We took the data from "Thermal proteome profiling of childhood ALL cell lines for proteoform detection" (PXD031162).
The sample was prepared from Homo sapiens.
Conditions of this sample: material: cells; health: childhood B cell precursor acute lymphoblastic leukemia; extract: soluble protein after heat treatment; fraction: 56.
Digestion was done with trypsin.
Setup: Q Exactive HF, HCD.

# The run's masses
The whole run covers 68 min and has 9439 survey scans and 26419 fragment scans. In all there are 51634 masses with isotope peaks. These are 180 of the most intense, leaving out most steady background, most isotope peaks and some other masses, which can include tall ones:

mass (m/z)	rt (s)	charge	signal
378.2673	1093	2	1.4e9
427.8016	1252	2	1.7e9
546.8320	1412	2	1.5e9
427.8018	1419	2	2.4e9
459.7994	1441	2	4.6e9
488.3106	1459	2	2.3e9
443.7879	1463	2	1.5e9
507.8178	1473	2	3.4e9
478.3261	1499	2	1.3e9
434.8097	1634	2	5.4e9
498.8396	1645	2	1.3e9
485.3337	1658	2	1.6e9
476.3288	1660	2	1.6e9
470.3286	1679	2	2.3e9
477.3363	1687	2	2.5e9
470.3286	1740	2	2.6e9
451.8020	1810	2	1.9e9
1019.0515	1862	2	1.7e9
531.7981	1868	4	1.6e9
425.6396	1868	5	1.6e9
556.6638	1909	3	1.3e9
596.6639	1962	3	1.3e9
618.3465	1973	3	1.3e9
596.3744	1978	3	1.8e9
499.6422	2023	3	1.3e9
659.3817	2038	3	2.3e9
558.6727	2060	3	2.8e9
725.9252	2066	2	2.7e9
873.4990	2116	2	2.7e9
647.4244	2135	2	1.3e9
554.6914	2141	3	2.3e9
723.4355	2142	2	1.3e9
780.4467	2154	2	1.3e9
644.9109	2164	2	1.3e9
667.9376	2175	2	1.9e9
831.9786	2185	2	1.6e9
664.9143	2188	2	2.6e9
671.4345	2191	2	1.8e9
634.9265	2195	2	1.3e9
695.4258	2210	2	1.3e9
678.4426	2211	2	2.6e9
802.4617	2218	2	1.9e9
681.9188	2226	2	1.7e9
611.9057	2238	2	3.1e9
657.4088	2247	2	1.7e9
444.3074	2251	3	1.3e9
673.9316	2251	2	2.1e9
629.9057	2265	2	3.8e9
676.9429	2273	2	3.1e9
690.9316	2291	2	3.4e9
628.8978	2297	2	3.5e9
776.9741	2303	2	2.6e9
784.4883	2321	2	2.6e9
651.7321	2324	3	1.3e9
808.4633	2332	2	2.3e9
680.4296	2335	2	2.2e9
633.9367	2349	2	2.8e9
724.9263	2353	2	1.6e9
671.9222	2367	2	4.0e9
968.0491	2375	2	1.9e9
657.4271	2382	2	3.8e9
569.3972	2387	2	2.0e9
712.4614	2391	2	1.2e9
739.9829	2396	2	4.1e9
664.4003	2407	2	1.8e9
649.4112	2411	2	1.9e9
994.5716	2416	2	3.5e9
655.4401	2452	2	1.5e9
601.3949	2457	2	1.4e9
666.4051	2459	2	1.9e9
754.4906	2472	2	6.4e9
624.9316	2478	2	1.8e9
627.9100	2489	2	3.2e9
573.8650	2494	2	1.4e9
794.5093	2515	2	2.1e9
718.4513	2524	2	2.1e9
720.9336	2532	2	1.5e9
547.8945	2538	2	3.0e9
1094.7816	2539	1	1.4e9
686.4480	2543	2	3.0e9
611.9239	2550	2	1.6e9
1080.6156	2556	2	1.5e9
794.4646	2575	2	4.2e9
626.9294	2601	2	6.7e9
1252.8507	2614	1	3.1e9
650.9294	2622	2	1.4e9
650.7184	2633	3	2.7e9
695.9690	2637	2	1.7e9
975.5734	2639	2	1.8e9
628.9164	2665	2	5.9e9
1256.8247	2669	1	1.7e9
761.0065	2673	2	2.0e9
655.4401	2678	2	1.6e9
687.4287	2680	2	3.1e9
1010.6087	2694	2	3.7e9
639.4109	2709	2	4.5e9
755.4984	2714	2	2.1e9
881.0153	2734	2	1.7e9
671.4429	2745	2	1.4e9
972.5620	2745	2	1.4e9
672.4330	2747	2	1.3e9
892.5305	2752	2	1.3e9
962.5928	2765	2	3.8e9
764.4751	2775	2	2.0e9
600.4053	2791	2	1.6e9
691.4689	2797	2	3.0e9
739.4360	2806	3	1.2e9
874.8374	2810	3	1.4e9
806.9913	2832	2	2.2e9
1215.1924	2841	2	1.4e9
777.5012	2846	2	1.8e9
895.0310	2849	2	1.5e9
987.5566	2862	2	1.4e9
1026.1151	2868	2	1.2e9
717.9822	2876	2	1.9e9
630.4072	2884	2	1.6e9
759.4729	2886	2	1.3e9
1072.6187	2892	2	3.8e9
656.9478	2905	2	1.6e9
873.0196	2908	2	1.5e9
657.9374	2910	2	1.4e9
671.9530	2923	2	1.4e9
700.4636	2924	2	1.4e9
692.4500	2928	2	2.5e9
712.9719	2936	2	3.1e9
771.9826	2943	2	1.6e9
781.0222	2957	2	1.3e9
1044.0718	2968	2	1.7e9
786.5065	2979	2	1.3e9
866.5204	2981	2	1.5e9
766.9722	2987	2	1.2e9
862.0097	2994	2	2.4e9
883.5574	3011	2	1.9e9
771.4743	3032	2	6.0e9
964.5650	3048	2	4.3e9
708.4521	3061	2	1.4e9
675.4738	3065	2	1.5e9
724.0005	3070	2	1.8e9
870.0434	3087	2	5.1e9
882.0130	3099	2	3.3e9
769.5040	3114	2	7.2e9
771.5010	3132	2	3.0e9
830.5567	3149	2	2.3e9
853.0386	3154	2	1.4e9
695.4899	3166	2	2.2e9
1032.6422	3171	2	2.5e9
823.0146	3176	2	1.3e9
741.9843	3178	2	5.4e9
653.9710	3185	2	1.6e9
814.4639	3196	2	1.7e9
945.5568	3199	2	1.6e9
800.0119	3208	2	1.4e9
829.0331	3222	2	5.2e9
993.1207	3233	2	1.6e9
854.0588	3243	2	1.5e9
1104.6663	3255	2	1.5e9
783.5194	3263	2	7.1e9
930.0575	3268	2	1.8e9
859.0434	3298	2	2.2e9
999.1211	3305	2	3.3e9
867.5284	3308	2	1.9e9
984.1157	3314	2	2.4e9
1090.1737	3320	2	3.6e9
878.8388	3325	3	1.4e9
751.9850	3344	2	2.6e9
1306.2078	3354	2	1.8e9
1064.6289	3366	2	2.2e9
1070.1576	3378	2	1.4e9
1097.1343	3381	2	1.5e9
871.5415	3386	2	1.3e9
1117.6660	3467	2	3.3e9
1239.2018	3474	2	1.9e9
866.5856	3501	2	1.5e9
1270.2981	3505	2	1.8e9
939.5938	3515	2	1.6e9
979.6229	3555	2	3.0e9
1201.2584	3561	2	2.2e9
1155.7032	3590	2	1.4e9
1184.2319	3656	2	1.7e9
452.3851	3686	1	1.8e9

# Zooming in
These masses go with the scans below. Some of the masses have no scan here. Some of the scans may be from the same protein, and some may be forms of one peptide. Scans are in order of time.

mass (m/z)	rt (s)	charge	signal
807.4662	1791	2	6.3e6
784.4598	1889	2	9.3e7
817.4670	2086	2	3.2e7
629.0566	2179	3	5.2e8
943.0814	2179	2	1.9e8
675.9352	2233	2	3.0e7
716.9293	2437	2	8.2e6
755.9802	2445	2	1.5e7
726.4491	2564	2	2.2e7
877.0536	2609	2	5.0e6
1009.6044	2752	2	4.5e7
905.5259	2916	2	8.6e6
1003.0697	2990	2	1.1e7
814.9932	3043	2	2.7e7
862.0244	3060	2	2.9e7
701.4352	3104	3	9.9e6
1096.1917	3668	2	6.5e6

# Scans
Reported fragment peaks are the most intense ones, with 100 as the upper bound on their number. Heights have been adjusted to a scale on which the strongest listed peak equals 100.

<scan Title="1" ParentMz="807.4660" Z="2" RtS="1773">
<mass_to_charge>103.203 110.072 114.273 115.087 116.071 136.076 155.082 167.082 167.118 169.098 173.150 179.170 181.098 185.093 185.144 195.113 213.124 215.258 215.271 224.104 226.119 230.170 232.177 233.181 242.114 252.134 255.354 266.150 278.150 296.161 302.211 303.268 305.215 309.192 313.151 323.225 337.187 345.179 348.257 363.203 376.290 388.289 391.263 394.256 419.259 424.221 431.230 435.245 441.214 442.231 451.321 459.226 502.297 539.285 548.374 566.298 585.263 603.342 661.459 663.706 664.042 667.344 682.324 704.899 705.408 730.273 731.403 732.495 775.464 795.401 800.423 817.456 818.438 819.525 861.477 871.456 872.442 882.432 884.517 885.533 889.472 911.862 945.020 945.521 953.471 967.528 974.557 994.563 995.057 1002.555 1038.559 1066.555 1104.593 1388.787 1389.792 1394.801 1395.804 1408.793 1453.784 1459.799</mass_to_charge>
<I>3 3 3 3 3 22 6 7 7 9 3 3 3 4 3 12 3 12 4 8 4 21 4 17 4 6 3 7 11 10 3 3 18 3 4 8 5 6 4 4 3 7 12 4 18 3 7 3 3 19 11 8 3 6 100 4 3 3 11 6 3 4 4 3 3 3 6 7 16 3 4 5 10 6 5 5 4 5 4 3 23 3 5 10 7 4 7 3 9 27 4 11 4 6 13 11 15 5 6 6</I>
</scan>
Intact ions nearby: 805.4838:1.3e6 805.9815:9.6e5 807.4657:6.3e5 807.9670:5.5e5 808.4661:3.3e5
Fragment ions: y1 = 451.32, y2 = 548.37, y3 = 661.46, y4 = 732.50, y5 = 819.53, b1 = 419.26, b2 = 566.30, b3 = 667.34, b4 = 795.40, b5 = 882.43, b6 = 953.47, b7 = 1066.56, b2-CH4SO = 502.30, b3-CH4SO = 603.34, b4-CH4SO = 731.40, b5-CH4SO = 818.44, b6-CH4SO = 889.47, b7-CH4SO = 1002.56, a1 = 391.26, a7 = 1038.56, precursor-CH4SO++ = 775.46, cleaved tag = 305.22
First choice: (+304.21)-NM(+15.99)TQSALPK(+304.21) (0.99)
Protein: Obg-like ATPase 1 (OLA1, Q9NTK5)

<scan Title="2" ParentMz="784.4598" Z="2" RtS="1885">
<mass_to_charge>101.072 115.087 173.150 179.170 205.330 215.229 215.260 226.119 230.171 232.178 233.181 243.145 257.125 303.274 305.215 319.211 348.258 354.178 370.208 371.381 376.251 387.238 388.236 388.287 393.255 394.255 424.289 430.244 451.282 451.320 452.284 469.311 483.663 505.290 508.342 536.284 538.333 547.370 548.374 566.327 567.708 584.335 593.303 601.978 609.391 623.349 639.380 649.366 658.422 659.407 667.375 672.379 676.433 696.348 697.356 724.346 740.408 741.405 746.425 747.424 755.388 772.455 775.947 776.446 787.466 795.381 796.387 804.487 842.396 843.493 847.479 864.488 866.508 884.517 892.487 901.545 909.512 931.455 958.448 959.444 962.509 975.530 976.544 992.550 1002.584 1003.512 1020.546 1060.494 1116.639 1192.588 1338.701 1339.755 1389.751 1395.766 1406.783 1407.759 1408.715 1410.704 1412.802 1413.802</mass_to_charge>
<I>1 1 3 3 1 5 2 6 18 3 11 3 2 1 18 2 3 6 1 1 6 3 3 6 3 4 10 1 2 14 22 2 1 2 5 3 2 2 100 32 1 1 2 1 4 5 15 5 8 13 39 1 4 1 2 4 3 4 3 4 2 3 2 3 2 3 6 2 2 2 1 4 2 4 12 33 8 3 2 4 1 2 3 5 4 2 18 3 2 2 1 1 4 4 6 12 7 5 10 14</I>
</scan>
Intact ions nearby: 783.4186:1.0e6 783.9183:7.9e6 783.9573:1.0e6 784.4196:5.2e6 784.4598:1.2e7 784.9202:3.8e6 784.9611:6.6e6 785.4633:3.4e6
Fragment ions: y1 = 451.32, y2 = 548.37, y3 = 676.43, y4 = 804.49, y5 = 901.55, y6 = 1002.58, y7 = 1116.64, b1 = 452.28, b2 = 566.33, b3 = 667.38, b5 = 892.49, b6 = 1020.55, y3-H2O = 658.42, y3-NH3 = 659.41, y4-NH3 = 787.47, y5-NH3 = 884.52, b3-H2O = 649.37, b6-NH3 = 1003.51, a1 = 424.29, a2 = 538.33, a3 = 639.38, a5 = 864.49, a6 = 992.55, precursor-NH3++ = 775.95, internal-PQ = 226.12, internal-QQ = 257.13, internal-PQQ = 354.18, immonium Q = 101.07, cleaved tag = 305.22, precursor-NH3++ iso1 = 776.45
First choice: (+304.21)-FNTPQQPK(+304.21) (0.99)
Protein: Obg-like ATPase 1 (OLA1, Q9NTK5)

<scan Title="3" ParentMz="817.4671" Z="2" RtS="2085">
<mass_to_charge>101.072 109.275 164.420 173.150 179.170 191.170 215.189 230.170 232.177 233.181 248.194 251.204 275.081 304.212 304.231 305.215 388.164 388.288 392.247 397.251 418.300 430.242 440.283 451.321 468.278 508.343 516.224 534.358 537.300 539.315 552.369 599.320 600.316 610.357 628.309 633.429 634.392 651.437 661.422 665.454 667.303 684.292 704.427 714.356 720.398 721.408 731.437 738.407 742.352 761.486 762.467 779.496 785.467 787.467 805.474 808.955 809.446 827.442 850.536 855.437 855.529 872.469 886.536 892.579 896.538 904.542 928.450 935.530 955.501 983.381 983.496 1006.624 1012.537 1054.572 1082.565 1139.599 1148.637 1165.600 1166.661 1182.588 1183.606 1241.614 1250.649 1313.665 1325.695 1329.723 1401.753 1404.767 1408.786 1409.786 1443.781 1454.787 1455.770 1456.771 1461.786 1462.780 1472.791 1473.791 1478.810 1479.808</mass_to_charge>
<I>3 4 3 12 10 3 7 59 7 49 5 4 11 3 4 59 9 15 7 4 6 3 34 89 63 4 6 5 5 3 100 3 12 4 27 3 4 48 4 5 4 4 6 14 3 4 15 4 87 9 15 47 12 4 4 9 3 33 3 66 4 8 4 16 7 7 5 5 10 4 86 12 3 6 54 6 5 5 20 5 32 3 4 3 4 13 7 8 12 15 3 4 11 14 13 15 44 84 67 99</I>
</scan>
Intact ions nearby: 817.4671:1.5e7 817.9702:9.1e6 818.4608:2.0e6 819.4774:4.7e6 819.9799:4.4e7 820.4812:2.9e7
Fragment ions: y1 = 451.32, y2 = 552.37, y3 = 651.44, y4 = 779.50, y5 = 892.58, y6 = 1006.62, y7 = 1166.66, b1 = 468.28, b2 = 628.31, b3 = 742.35, b4 = 855.44, b5 = 983.50, b6 = 1082.57, b7 = 1183.61, y2-H2O = 534.36, y3-H2O = 633.43, y4-H2O = 761.49, y4-NH3 = 762.47, y7-H2O = 1148.64, b7-H2O = 1165.60, a1 = 440.28, a2 = 600.32, a3 = 714.36, a4 = 827.44, a5 = 955.50, a6 = 1054.57, precursor-NH3++ = 808.96, internal-C(+57.02)N = 275.08, internal-C(+57.02)NI = 388.16, internal-C(+57.02)NIQ = 516.22, immonium Q = 101.07, cleaved tag = 305.22
First choice: (+304.21)-YC(+57.02)NIQVTK(+304.21) (0.99)
Protein: Coatomer subunit delta (ARCN1, P48444)

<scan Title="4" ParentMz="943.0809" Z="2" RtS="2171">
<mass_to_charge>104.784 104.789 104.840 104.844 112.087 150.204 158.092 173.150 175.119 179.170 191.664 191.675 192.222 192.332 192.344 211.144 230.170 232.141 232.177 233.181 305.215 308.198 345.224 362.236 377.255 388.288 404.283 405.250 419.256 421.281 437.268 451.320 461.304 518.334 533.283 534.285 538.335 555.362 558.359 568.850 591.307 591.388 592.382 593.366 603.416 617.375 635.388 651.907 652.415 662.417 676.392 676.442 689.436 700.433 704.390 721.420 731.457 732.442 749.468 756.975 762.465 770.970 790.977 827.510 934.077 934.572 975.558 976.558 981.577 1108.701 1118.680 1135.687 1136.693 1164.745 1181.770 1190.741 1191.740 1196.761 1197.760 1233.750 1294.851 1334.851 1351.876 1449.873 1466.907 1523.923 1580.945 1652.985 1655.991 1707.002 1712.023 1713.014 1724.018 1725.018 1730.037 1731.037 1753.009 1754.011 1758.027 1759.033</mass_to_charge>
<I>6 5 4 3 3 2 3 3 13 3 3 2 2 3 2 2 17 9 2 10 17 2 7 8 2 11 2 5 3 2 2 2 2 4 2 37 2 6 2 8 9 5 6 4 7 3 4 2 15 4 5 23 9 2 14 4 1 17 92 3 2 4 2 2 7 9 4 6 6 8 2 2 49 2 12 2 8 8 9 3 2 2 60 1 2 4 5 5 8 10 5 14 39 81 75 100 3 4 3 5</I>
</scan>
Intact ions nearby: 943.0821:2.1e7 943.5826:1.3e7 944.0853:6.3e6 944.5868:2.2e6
Fragment ions: y1 = 175.12, y2 = 232.14, y3 = 345.22, y5 = 555.36, y6 = 652.42, y7 = 749.47, y8 = 1181.77, y8++ = 591.39, y9 = 1294.85, y10 = 1351.88, y10++ = 676.44, y11 = 1466.91, y12 = 1523.92, y12++ = 762.47, b1 = 362.24, b2 = 419.26, b3 = 534.29, b4 = 591.31, b5 = 704.39, b6 = 1136.69, b6++ = 568.85, b7 = 1233.75, b7++ = 617.38, b10++ = 770.97, b11++ = 827.51, y1-NH3 = 158.09, y5-NH3 = 538.34, y6-NH3 = 635.39, y7-NH3 = 732.44, y8-NH3 = 1164.75, y10-NH3 = 1334.85, y11-NH3 = 1449.87, b6-H2O = 1118.68, a5 = 676.39, a6 = 1108.70, precursor-H2O++ = 934.08, precursor-NH3++ = 934.57, internal-PI = 211.14, internal-PPI = 308.20, internal-PPPI = 405.25, internal-PPII = 421.28, internal-PPPII = 518.33, internal-GIK(+304.21) = 603.42, immonium R-NH3 = 112.09, cleaved tag = 305.22
First choice: (+304.21)-GGDGIK(+304.21)PPPIIGR (0.99)
Protein: Obg-like ATPase 1 (OLA1, Q9NTK5)

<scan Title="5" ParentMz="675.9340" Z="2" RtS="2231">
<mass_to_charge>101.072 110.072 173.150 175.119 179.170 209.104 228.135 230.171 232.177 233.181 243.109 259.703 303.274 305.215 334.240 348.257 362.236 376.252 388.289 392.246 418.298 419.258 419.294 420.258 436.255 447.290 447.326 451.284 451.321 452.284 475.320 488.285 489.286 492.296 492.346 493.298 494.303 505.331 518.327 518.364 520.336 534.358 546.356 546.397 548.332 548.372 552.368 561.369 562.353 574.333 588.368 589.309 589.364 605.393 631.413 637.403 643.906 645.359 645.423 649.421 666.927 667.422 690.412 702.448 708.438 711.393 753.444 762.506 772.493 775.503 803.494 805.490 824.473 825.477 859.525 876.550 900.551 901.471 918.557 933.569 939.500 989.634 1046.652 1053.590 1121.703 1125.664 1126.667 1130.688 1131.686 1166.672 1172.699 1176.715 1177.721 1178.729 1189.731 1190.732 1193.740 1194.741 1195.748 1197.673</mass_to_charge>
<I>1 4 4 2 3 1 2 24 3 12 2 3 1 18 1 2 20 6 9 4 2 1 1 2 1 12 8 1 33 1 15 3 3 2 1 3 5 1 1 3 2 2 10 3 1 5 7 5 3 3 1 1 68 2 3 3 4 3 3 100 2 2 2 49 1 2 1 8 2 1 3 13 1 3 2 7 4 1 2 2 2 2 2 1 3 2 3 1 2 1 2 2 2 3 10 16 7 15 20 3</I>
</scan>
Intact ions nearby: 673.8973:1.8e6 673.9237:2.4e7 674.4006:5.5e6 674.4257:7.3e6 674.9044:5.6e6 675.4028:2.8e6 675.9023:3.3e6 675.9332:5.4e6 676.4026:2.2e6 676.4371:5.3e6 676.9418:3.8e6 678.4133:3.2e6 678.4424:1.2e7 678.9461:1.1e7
Fragment ions: y1 = 451.32, y2 = 552.37, y3 = 649.42, y4 = 762.51, y5 = 876.55, y6 = 989.63, b1 = 362.24, b2 = 475.32, b3 = 589.36, b4 = 702.45, b6 = 900.55, y2-H2O = 534.36, y3-H2O = 631.41, y5-NH3 = 859.53, a1 = 334.24, a2 = 447.33, a3 = 561.37, precursor-H2O++ = 666.93, precursor-NH3++ = 667.42, internal-IN = 228.14, cleaved tag = 305.22
First choice: (+304.21)-GINIPTK(+304.21) (0.99)
Protein: Amidophosphoribosyltransferase (PPAT, Q06203)

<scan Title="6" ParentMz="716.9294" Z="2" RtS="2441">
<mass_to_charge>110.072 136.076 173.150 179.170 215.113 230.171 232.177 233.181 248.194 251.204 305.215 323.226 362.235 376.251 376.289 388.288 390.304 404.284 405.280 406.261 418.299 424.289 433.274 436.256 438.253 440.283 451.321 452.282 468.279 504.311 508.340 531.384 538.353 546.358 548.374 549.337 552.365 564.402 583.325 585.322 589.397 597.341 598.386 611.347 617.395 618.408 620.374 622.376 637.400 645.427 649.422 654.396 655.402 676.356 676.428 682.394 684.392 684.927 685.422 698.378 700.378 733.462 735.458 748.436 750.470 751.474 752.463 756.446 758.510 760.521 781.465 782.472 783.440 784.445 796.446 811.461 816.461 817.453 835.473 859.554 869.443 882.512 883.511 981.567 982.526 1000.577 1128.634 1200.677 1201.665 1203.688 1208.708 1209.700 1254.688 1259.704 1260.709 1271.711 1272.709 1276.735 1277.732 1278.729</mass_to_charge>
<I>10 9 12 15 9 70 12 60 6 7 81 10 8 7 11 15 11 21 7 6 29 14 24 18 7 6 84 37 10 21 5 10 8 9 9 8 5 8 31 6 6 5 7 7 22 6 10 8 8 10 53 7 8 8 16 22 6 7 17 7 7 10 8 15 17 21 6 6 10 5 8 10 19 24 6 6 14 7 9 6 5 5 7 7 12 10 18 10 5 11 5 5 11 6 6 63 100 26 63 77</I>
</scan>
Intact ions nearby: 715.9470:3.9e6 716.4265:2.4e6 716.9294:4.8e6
Fragment ions: y1 = 451.32, y2 = 598.39, y3 = 685.42, y4 = 816.46, y6 = 1000.58, b1 = 433.27, b2 = 504.31, b3 = 617.40, b4 = 748.44, b5 = 835.47, b5-H2O = 817.45, a1 = 405.28, a3 = 589.40, cleaved tag = 305.22
First choice: (+304.21)-QAIMSFK(+304.21) (0.99)
Protein: Dymeclin (DYM, Q7RTS9)

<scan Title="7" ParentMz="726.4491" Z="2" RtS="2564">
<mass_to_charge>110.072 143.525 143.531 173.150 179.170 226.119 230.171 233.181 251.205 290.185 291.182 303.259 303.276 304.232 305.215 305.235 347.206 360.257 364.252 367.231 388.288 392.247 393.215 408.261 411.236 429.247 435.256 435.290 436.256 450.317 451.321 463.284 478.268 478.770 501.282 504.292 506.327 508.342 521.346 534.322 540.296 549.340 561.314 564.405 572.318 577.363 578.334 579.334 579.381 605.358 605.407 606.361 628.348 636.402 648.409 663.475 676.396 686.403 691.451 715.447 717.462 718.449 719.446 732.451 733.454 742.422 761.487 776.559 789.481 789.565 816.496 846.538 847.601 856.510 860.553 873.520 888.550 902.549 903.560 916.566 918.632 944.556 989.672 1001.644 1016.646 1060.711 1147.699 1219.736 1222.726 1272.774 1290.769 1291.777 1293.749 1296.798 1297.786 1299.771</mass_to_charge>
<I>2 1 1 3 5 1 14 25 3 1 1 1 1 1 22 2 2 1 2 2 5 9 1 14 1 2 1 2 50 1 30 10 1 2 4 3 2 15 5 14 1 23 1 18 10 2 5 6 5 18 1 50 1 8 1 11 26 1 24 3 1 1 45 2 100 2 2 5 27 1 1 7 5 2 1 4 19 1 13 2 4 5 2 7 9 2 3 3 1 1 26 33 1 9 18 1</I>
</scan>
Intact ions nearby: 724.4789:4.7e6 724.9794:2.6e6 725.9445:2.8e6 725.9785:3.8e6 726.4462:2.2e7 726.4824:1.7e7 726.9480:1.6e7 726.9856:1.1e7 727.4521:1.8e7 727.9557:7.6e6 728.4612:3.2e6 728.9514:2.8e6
Fragment ions: y1 = 451.32, y2 = 508.34, y3 = 579.38, y4 = 636.40, y5 = 733.45, y5++ = 367.23, y6 = 846.54, y7 = 903.56, y8 = 1016.65, b1 = 436.26, b2 = 549.34, b3 = 606.36, b4 = 719.45, b5 = 816.50, b6 = 873.52, b7 = 944.56, a1 = 408.26, a2 = 521.35, a4 = 691.45, a7 = 916.57, internal-PGA = 226.12, cleaved tag = 305.22
First choice: (+304.21)-MIGLPGAGK(+304.21) (0.99)
Protein: Heterogeneous nuclear ribonucleoprotein U (HNRNPU, Q00839)

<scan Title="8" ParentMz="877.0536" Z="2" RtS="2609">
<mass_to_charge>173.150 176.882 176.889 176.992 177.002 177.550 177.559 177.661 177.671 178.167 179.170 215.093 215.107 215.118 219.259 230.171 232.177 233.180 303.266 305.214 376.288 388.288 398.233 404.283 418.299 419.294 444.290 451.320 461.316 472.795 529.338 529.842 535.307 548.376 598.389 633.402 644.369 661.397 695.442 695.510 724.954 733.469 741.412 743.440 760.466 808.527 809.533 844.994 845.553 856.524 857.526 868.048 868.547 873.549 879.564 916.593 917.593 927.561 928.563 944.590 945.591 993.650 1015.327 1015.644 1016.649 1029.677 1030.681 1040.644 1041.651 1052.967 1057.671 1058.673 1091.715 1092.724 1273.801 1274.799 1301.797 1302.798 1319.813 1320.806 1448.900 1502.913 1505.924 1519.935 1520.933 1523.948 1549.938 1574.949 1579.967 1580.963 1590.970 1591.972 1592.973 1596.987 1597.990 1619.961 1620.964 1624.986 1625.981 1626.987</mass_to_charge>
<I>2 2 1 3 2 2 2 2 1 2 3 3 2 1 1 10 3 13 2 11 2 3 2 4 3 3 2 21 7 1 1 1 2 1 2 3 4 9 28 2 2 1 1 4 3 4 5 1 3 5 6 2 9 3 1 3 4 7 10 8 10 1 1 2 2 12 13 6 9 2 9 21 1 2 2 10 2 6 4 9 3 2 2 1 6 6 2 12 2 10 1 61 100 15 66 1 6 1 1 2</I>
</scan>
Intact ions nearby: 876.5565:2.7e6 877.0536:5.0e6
Fragment ions: y1 = 451.32, y2 = 598.39, y3 = 695.44, y4 = 808.53, y5 = 879.56, y7 = 1091.72, b1 = 461.32, b3 = 661.40, b4 = 760.47, b5 = 873.55, b6 = 944.59, b6++ = 472.80, b7 = 1057.67, b7++ = 529.34, b9 = 1301.80, b3-NH3 = 644.37, b4-NH3 = 743.44, b5-NH3 = 856.52, b6-NH3 = 927.56, b7-NH3 = 1040.64, a3 = 633.40, a5 = 845.55, a6 = 916.59, a7 = 1029.68, a9 = 1273.80, precursor-NH3++ = 868.05, cleaved tag = 305.21, b7++ iso1 = 529.84, y4 iso1 = 809.53, b5-NH3 iso1 = 857.53, precursor-NH3++ iso1 = 868.55, a6 iso1 = 917.59, b6-NH3 iso1 = 928.56, b6 iso1 = 945.59, a7 iso1 = 1030.68, b7-NH3 iso1 = 1041.65, b7 iso1 = 1058.67, y7 iso1 = 1092.72, a9 iso1 = 1274.80, b9 iso1 = 1302.80
First choice: (+304.21)-RAEVLALPFK(+304.21) selected as M+1 (0.90)
Protein: Integrator complex subunit 9 (INTS9, Q9NV88)

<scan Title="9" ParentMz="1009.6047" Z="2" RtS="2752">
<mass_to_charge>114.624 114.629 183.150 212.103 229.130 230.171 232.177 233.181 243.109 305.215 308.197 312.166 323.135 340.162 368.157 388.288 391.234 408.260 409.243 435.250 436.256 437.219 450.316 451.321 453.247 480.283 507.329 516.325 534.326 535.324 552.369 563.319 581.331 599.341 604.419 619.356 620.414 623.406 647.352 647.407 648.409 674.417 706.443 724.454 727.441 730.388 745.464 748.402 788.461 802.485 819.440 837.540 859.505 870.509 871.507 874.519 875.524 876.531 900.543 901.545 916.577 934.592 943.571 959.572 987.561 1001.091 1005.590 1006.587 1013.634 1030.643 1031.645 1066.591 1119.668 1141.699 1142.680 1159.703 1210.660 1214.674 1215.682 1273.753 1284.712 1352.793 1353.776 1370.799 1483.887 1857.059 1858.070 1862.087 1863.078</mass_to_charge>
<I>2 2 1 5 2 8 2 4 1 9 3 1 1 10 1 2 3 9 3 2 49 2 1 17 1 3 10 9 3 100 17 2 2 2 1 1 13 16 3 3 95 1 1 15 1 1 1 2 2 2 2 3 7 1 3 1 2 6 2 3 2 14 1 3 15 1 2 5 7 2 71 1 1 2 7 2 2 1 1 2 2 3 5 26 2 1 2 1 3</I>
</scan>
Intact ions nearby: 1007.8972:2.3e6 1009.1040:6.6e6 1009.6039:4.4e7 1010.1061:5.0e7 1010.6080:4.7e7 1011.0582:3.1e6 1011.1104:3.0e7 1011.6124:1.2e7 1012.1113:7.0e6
Fragment ions: y1 = 451.32, y2 = 552.37, y3 = 623.41, y4 = 724.45, y5 = 837.54, y6 = 934.59, y7 = 1031.65, y7++ = 516.33, y8 = 1159.70, y9 = 1273.75, y10 = 1370.80, y11 = 1483.89, b1 = 436.26, b2 = 535.32, b3 = 648.41, b4 = 745.46, b5 = 859.51, b6 = 987.56, y4-H2O = 706.44, y6-H2O = 916.58, y7-H2O = 1013.63, y8-H2O = 1141.70, y8-NH3 = 1142.68, y10-H2O = 1352.79, y10-NH3 = 1353.78, a1 = 408.26, a2 = 507.33, a3 = 620.41, a6 = 959.57, precursor-NH3++ = 1001.09, internal-PN = 212.10, internal-NQ = 243.11, internal-PPL = 308.20, internal-PNQ = 340.16, internal-PPLT = 409.24, internal-PNQP = 437.22, internal-IPNQ = 453.25, internal-PPLTA = 480.28, internal-PPLTAT = 581.33, internal-PNQPPL = 647.35, cleaved tag = 305.22
First choice: (+304.21)-MVIPNQPPLTATK(+304.21) (0.99)
Protein: Lipoma-preferred partner (LPP, Q93052)

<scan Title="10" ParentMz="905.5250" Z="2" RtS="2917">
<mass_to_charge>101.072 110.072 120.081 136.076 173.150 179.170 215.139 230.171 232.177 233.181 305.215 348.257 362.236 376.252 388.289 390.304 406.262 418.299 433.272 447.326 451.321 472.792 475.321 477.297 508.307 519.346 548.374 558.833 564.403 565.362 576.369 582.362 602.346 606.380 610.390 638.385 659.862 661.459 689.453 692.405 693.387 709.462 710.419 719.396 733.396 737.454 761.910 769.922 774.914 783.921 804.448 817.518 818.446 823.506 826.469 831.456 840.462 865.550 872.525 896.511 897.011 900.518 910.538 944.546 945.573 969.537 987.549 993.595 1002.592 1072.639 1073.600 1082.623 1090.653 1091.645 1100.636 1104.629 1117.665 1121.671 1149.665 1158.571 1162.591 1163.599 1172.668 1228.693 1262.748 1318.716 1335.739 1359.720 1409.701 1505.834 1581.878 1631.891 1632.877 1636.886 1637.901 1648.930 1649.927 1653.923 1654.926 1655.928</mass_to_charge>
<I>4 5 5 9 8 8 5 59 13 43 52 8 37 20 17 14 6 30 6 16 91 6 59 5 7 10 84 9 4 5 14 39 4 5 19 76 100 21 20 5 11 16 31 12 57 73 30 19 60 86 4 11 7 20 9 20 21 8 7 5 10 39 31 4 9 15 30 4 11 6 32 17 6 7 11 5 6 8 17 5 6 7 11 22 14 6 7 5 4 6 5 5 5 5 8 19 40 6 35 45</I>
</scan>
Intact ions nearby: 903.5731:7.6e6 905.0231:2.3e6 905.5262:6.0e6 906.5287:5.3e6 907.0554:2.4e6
Fragment ions: y1 = 451.32, y2 = 582.36, y3 = 710.42, y4 = 823.51, y5 = 910.54, y6 = 1073.60, y7 = 1172.67, y8 = 1335.74, b1 = 362.24, b2 = 475.32, b3 = 638.39, b4 = 737.45, b5 = 900.52, b6 = 987.55, b7 = 1100.64, b8 = 1228.69, y3-H2O = 692.41, y3-NH3 = 693.39, y8-NH3 = 1318.72, y8-NH3++ = 659.86, b6-H2O = 969.54, b7-H2O = 1082.62, a2 = 447.33, a3 = 610.39, a4 = 709.46, a5 = 872.53, a7 = 1072.64, precursor-NH3++ = 897.01, immonium Q = 101.07, immonium Y = 136.08, cleaved tag = 305.22
First choice: (+304.21)-GLYVYSLQMK(+304.21) (0.99)
Protein: WD repeat-containing protein 41 (WDR41, Q9HAD4)

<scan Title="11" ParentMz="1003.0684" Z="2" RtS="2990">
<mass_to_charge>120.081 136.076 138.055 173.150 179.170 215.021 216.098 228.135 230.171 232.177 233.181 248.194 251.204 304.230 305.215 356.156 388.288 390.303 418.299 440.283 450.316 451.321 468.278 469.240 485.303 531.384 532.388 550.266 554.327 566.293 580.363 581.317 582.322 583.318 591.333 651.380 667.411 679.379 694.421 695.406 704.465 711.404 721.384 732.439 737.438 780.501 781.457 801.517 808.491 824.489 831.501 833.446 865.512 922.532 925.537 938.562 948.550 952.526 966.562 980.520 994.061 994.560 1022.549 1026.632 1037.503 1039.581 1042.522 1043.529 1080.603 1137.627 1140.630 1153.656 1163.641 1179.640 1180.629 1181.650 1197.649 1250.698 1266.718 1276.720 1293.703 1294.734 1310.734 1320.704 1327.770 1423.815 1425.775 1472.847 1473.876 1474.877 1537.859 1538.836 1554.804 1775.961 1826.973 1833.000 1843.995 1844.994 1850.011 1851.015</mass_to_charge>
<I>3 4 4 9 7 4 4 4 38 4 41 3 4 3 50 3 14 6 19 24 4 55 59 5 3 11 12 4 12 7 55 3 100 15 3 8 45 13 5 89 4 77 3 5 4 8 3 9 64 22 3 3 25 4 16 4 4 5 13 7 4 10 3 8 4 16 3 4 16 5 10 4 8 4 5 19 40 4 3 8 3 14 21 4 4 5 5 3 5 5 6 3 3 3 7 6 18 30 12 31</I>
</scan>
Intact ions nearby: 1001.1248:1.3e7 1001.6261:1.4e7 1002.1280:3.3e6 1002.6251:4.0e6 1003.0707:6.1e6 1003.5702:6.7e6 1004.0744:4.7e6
Fragment ions: nothing assigned
First choice: not identified

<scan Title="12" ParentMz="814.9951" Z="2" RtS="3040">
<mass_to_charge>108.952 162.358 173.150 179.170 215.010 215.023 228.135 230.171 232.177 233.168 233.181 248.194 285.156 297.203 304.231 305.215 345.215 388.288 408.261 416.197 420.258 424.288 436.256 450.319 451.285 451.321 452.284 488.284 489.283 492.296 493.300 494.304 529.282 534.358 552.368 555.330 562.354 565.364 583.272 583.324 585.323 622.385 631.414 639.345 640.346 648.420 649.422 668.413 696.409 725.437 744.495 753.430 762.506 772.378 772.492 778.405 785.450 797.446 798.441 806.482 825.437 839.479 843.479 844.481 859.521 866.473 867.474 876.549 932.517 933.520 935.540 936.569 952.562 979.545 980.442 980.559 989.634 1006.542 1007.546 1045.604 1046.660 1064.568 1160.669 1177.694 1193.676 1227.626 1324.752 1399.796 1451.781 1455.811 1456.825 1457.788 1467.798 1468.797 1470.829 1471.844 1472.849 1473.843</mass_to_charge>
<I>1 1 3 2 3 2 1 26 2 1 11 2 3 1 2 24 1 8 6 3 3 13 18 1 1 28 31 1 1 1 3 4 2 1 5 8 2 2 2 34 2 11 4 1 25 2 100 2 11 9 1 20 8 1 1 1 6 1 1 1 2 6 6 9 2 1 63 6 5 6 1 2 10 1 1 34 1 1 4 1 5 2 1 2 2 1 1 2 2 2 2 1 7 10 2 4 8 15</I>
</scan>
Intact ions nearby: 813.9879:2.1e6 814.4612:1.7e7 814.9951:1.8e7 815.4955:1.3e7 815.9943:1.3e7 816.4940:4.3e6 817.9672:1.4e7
Compared with scan 5, the neutral mass is about 278.12 Da heavier. The peaks in common include scan 5's y1, y2, y3, y4, y5 and y6. Moved by the same mass: that scan's b1 to 640.35 (b3 here), b2 to 753.43 (b4 here), b3 to 867.47 (b5 here), b4 to 980.56 (b6 here).
Fragment ions: y1 = 451.32, y2 = 552.37, y3 = 649.42, y4 = 762.51, y5 = 876.55, y6 = 989.63, y7 = 1046.66, y8 = 1177.69, b1 = 452.28, b2 = 583.32, b3 = 640.35, b4 = 753.43, b5 = 867.47, b6 = 980.56, y2-H2O = 534.36, y3-H2O = 631.41, y4-H2O = 744.50, y5-NH3 = 859.52, a1 = 424.29, a2 = 555.33, a4 = 725.44, a5 = 839.48, a6 = 952.56, precursor-NH3++ = 806.48, internal-IN = 228.14, internal-GIN = 285.16, internal-MGIN = 416.20, cleaved tag = 305.22
First choice: (+304.21)-FMGINIPTK(+304.21) (0.90)
Protein: Amidophosphoribosyltransferase (PPAT, Q06203)

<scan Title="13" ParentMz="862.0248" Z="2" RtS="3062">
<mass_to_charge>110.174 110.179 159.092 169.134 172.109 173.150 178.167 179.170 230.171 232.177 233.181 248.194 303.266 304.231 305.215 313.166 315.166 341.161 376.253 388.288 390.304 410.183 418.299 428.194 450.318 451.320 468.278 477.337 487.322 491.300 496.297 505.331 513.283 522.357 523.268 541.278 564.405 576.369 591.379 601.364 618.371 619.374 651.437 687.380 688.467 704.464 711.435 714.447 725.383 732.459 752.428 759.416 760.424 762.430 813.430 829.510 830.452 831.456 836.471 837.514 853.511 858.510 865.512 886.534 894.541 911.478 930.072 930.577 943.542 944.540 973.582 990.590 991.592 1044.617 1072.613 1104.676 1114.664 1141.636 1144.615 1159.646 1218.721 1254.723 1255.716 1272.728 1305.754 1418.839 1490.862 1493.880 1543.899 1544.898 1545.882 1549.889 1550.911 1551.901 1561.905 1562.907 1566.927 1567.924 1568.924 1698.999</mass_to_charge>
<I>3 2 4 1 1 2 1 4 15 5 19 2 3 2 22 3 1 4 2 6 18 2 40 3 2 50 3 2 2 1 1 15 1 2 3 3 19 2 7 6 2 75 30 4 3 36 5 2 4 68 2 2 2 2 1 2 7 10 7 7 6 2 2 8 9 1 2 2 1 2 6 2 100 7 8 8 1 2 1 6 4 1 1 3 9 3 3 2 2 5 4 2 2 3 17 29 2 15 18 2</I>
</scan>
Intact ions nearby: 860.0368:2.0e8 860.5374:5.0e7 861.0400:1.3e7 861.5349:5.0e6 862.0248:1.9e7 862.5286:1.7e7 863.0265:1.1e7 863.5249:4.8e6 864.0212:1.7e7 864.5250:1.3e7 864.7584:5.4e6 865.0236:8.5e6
Fragment ions: y1 = 451.32, y2 = 564.41, y3 = 651.44, y4 = 837.51, y5 = 894.54, y6 = 991.59, y6++ = 496.30, y7 = 1104.68, y8 = 1218.72, y9 = 1305.75, b1 = 418.30, b2 = 505.33, b3 = 619.37, b4 = 732.46, b5 = 829.51, b6 = 886.53, b7 = 1072.61, b8 = 1159.65, b9 = 1272.73, y6-H2O = 973.58, b2-H2O = 487.32, b3-H2O = 601.36, b4-H2O = 714.45, b8-H2O = 1141.64, b9-H2O = 1254.72, a1 = 390.30, a2 = 477.34, a3 = 591.38, a4 = 704.46, a7 = 1044.62, precursor-NH3++ = 853.51, internal-SNL = 315.17, internal-PGW = 341.16, internal-PGWS = 428.19, internal-PGWSL = 541.28, immonium W = 159.09, cleaved tag = 305.22, b9-H2O iso1 = 1255.72
First choice: (+304.21)-LSNLPGWSLK(+304.21) (0.99)
Protein: Integrator complex subunit 9 (INTS9, Q9NV88)

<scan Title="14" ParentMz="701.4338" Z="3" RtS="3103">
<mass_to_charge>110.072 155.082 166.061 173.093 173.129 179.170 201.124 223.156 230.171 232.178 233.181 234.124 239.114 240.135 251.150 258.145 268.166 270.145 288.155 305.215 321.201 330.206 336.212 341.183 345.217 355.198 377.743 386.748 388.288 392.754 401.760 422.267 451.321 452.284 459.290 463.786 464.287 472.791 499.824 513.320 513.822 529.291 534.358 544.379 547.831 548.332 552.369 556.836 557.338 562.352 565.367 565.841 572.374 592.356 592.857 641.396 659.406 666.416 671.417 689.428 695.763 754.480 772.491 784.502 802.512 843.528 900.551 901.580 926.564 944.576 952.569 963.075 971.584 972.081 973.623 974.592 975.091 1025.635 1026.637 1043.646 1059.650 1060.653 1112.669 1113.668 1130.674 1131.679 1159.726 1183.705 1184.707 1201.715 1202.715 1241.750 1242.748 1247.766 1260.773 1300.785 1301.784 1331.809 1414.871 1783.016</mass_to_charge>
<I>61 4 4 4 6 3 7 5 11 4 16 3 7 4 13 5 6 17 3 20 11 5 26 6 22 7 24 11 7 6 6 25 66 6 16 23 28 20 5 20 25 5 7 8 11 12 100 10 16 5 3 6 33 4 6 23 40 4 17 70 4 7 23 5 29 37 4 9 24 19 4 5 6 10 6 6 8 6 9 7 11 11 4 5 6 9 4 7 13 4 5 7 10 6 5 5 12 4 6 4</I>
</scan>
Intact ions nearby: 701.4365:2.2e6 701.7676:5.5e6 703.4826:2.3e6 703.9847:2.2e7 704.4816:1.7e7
Fragment ions: y1 = 451.32, y2 = 552.37, y3 = 689.43, y3++ = 345.22, y4 = 802.51, y4++ = 401.76, y5 = 901.58, y7 = 1059.65, b2 = 459.29, b3 = 572.37, b4 = 659.41, b5 = 772.49, b6 = 843.53, b7 = 944.58, b8 = 1043.65, b9 = 1130.67, b10 = 1201.72, b11 = 1300.79, y2-H2O = 534.36, y3-H2O = 671.42, y3-H2O++ = 336.21, y4-H2O = 784.50, y4-H2O++ = 392.75, y9-H2O = 1241.75, y9-NH3 = 1242.75, b4-H2O = 641.40, b5-H2O = 754.48, b7-H2O = 926.56, b8-H2O = 1025.64, b9-H2O = 1112.67, b10-H2O = 1183.71, a3 = 544.38, precursor-NH3+++ = 695.76, internal-AT-H2O = 155.08, internal-AT = 173.09, internal-IS-CO = 173.13, internal-IS = 201.12, internal-LH-CO = 223.16, internal-HT = 239.11, internal-GIS-H2O = 240.14, internal-LH = 251.15, internal-GIS = 258.15, internal-TVS-H2O = 270.15, internal-TVS = 288.16, immonium H = 110.07, cleaved tag = 305.22, y7 iso1 = 1060.65, b10 iso1 = 1202.72
First choice: (+304.21)-PGISLATVSAVLHTK(+304.21) (0.99)
Protein: Integrator complex subunit 9 (INTS9, Q9NV88)

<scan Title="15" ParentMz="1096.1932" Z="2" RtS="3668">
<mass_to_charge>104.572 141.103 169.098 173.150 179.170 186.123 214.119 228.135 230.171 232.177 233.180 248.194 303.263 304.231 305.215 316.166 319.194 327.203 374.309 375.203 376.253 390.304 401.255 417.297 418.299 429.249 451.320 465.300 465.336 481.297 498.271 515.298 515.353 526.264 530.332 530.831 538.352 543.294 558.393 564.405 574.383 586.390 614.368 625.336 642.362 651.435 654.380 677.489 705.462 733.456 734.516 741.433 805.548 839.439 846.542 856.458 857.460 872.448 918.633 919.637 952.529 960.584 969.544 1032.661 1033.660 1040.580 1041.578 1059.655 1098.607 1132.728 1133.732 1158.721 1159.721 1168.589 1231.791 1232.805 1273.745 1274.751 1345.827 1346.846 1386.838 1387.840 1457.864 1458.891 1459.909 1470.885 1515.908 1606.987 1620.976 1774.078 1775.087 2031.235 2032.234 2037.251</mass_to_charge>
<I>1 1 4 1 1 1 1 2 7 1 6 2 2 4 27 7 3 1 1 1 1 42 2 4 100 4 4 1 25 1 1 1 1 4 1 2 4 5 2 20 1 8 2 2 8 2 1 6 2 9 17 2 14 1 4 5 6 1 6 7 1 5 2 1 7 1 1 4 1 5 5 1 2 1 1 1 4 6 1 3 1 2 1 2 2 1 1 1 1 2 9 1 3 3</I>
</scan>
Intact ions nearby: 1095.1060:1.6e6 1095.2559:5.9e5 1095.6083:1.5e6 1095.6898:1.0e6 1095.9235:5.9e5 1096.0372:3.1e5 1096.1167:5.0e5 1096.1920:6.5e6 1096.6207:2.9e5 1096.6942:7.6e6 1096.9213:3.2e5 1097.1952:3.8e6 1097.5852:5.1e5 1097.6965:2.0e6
Fragment ions: nothing assigned
First choice: no reliable match

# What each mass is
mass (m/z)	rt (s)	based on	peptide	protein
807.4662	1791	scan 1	(+304.21)-NM(+15.99)TQSALPK(+304.21)	OLA1
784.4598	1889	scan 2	(+304.21)-FNTPQQPK(+304.21)	OLA1
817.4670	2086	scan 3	(+304.21)-YC(+57.02)NIQVTK(+304.21)	ARCN1
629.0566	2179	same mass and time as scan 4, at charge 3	(+304.21)-GGDGIK(+304.21)PPPIIGR	OLA1
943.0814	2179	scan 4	(+304.21)-GGDGIK(+304.21)PPPIIGR	OLA1
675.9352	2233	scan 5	(+304.21)-GINIPTK(+304.21)	PPAT
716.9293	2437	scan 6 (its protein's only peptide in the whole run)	(+304.21)-QAIMSFK(+304.21)	DYM (rests on one peptide)
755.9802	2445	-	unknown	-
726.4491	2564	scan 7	(+304.21)-MIGLPGAGK(+304.21)	HNRNPU
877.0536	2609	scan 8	(+304.21)-RAEVLALPFK(+304.21) selected as M+1	INTS9
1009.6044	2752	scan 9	(+304.21)-MVIPNQPPLTATK(+304.21)	LPP
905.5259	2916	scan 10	(+304.21)-GLYVYSLQMK(+304.21)	WDR41
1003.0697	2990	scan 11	unknown	-
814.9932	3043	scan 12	(+304.21)-FMGINIPTK(+304.21)	PPAT
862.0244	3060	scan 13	(+304.21)-LSNLPGWSLK(+304.21)	INTS9
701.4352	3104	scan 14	(+304.21)-PGISLATVSAVLHTK(+304.21)	INTS9
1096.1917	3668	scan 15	unknown	-

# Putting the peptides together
- Scans 1, 2 and 4: 3 peptides of Obg-like ATPase 1 (OLA1, Q9NTK5). These scans cover residues 6-18, 286-294 and 387-394 of its 396 residues.
- Scans 5 and 12: 2 peptides of Amidophosphoribosyltransferase (PPAT, Q06203). These scans cover residues 427-435 of its 517 residues.
- Scans 8, 13 and 14: 3 peptides of Integrator complex subunit 9 (INTS9, Q9NV88). These scans cover residues 49-58, 501-510 and 533-547 of its 658 residues.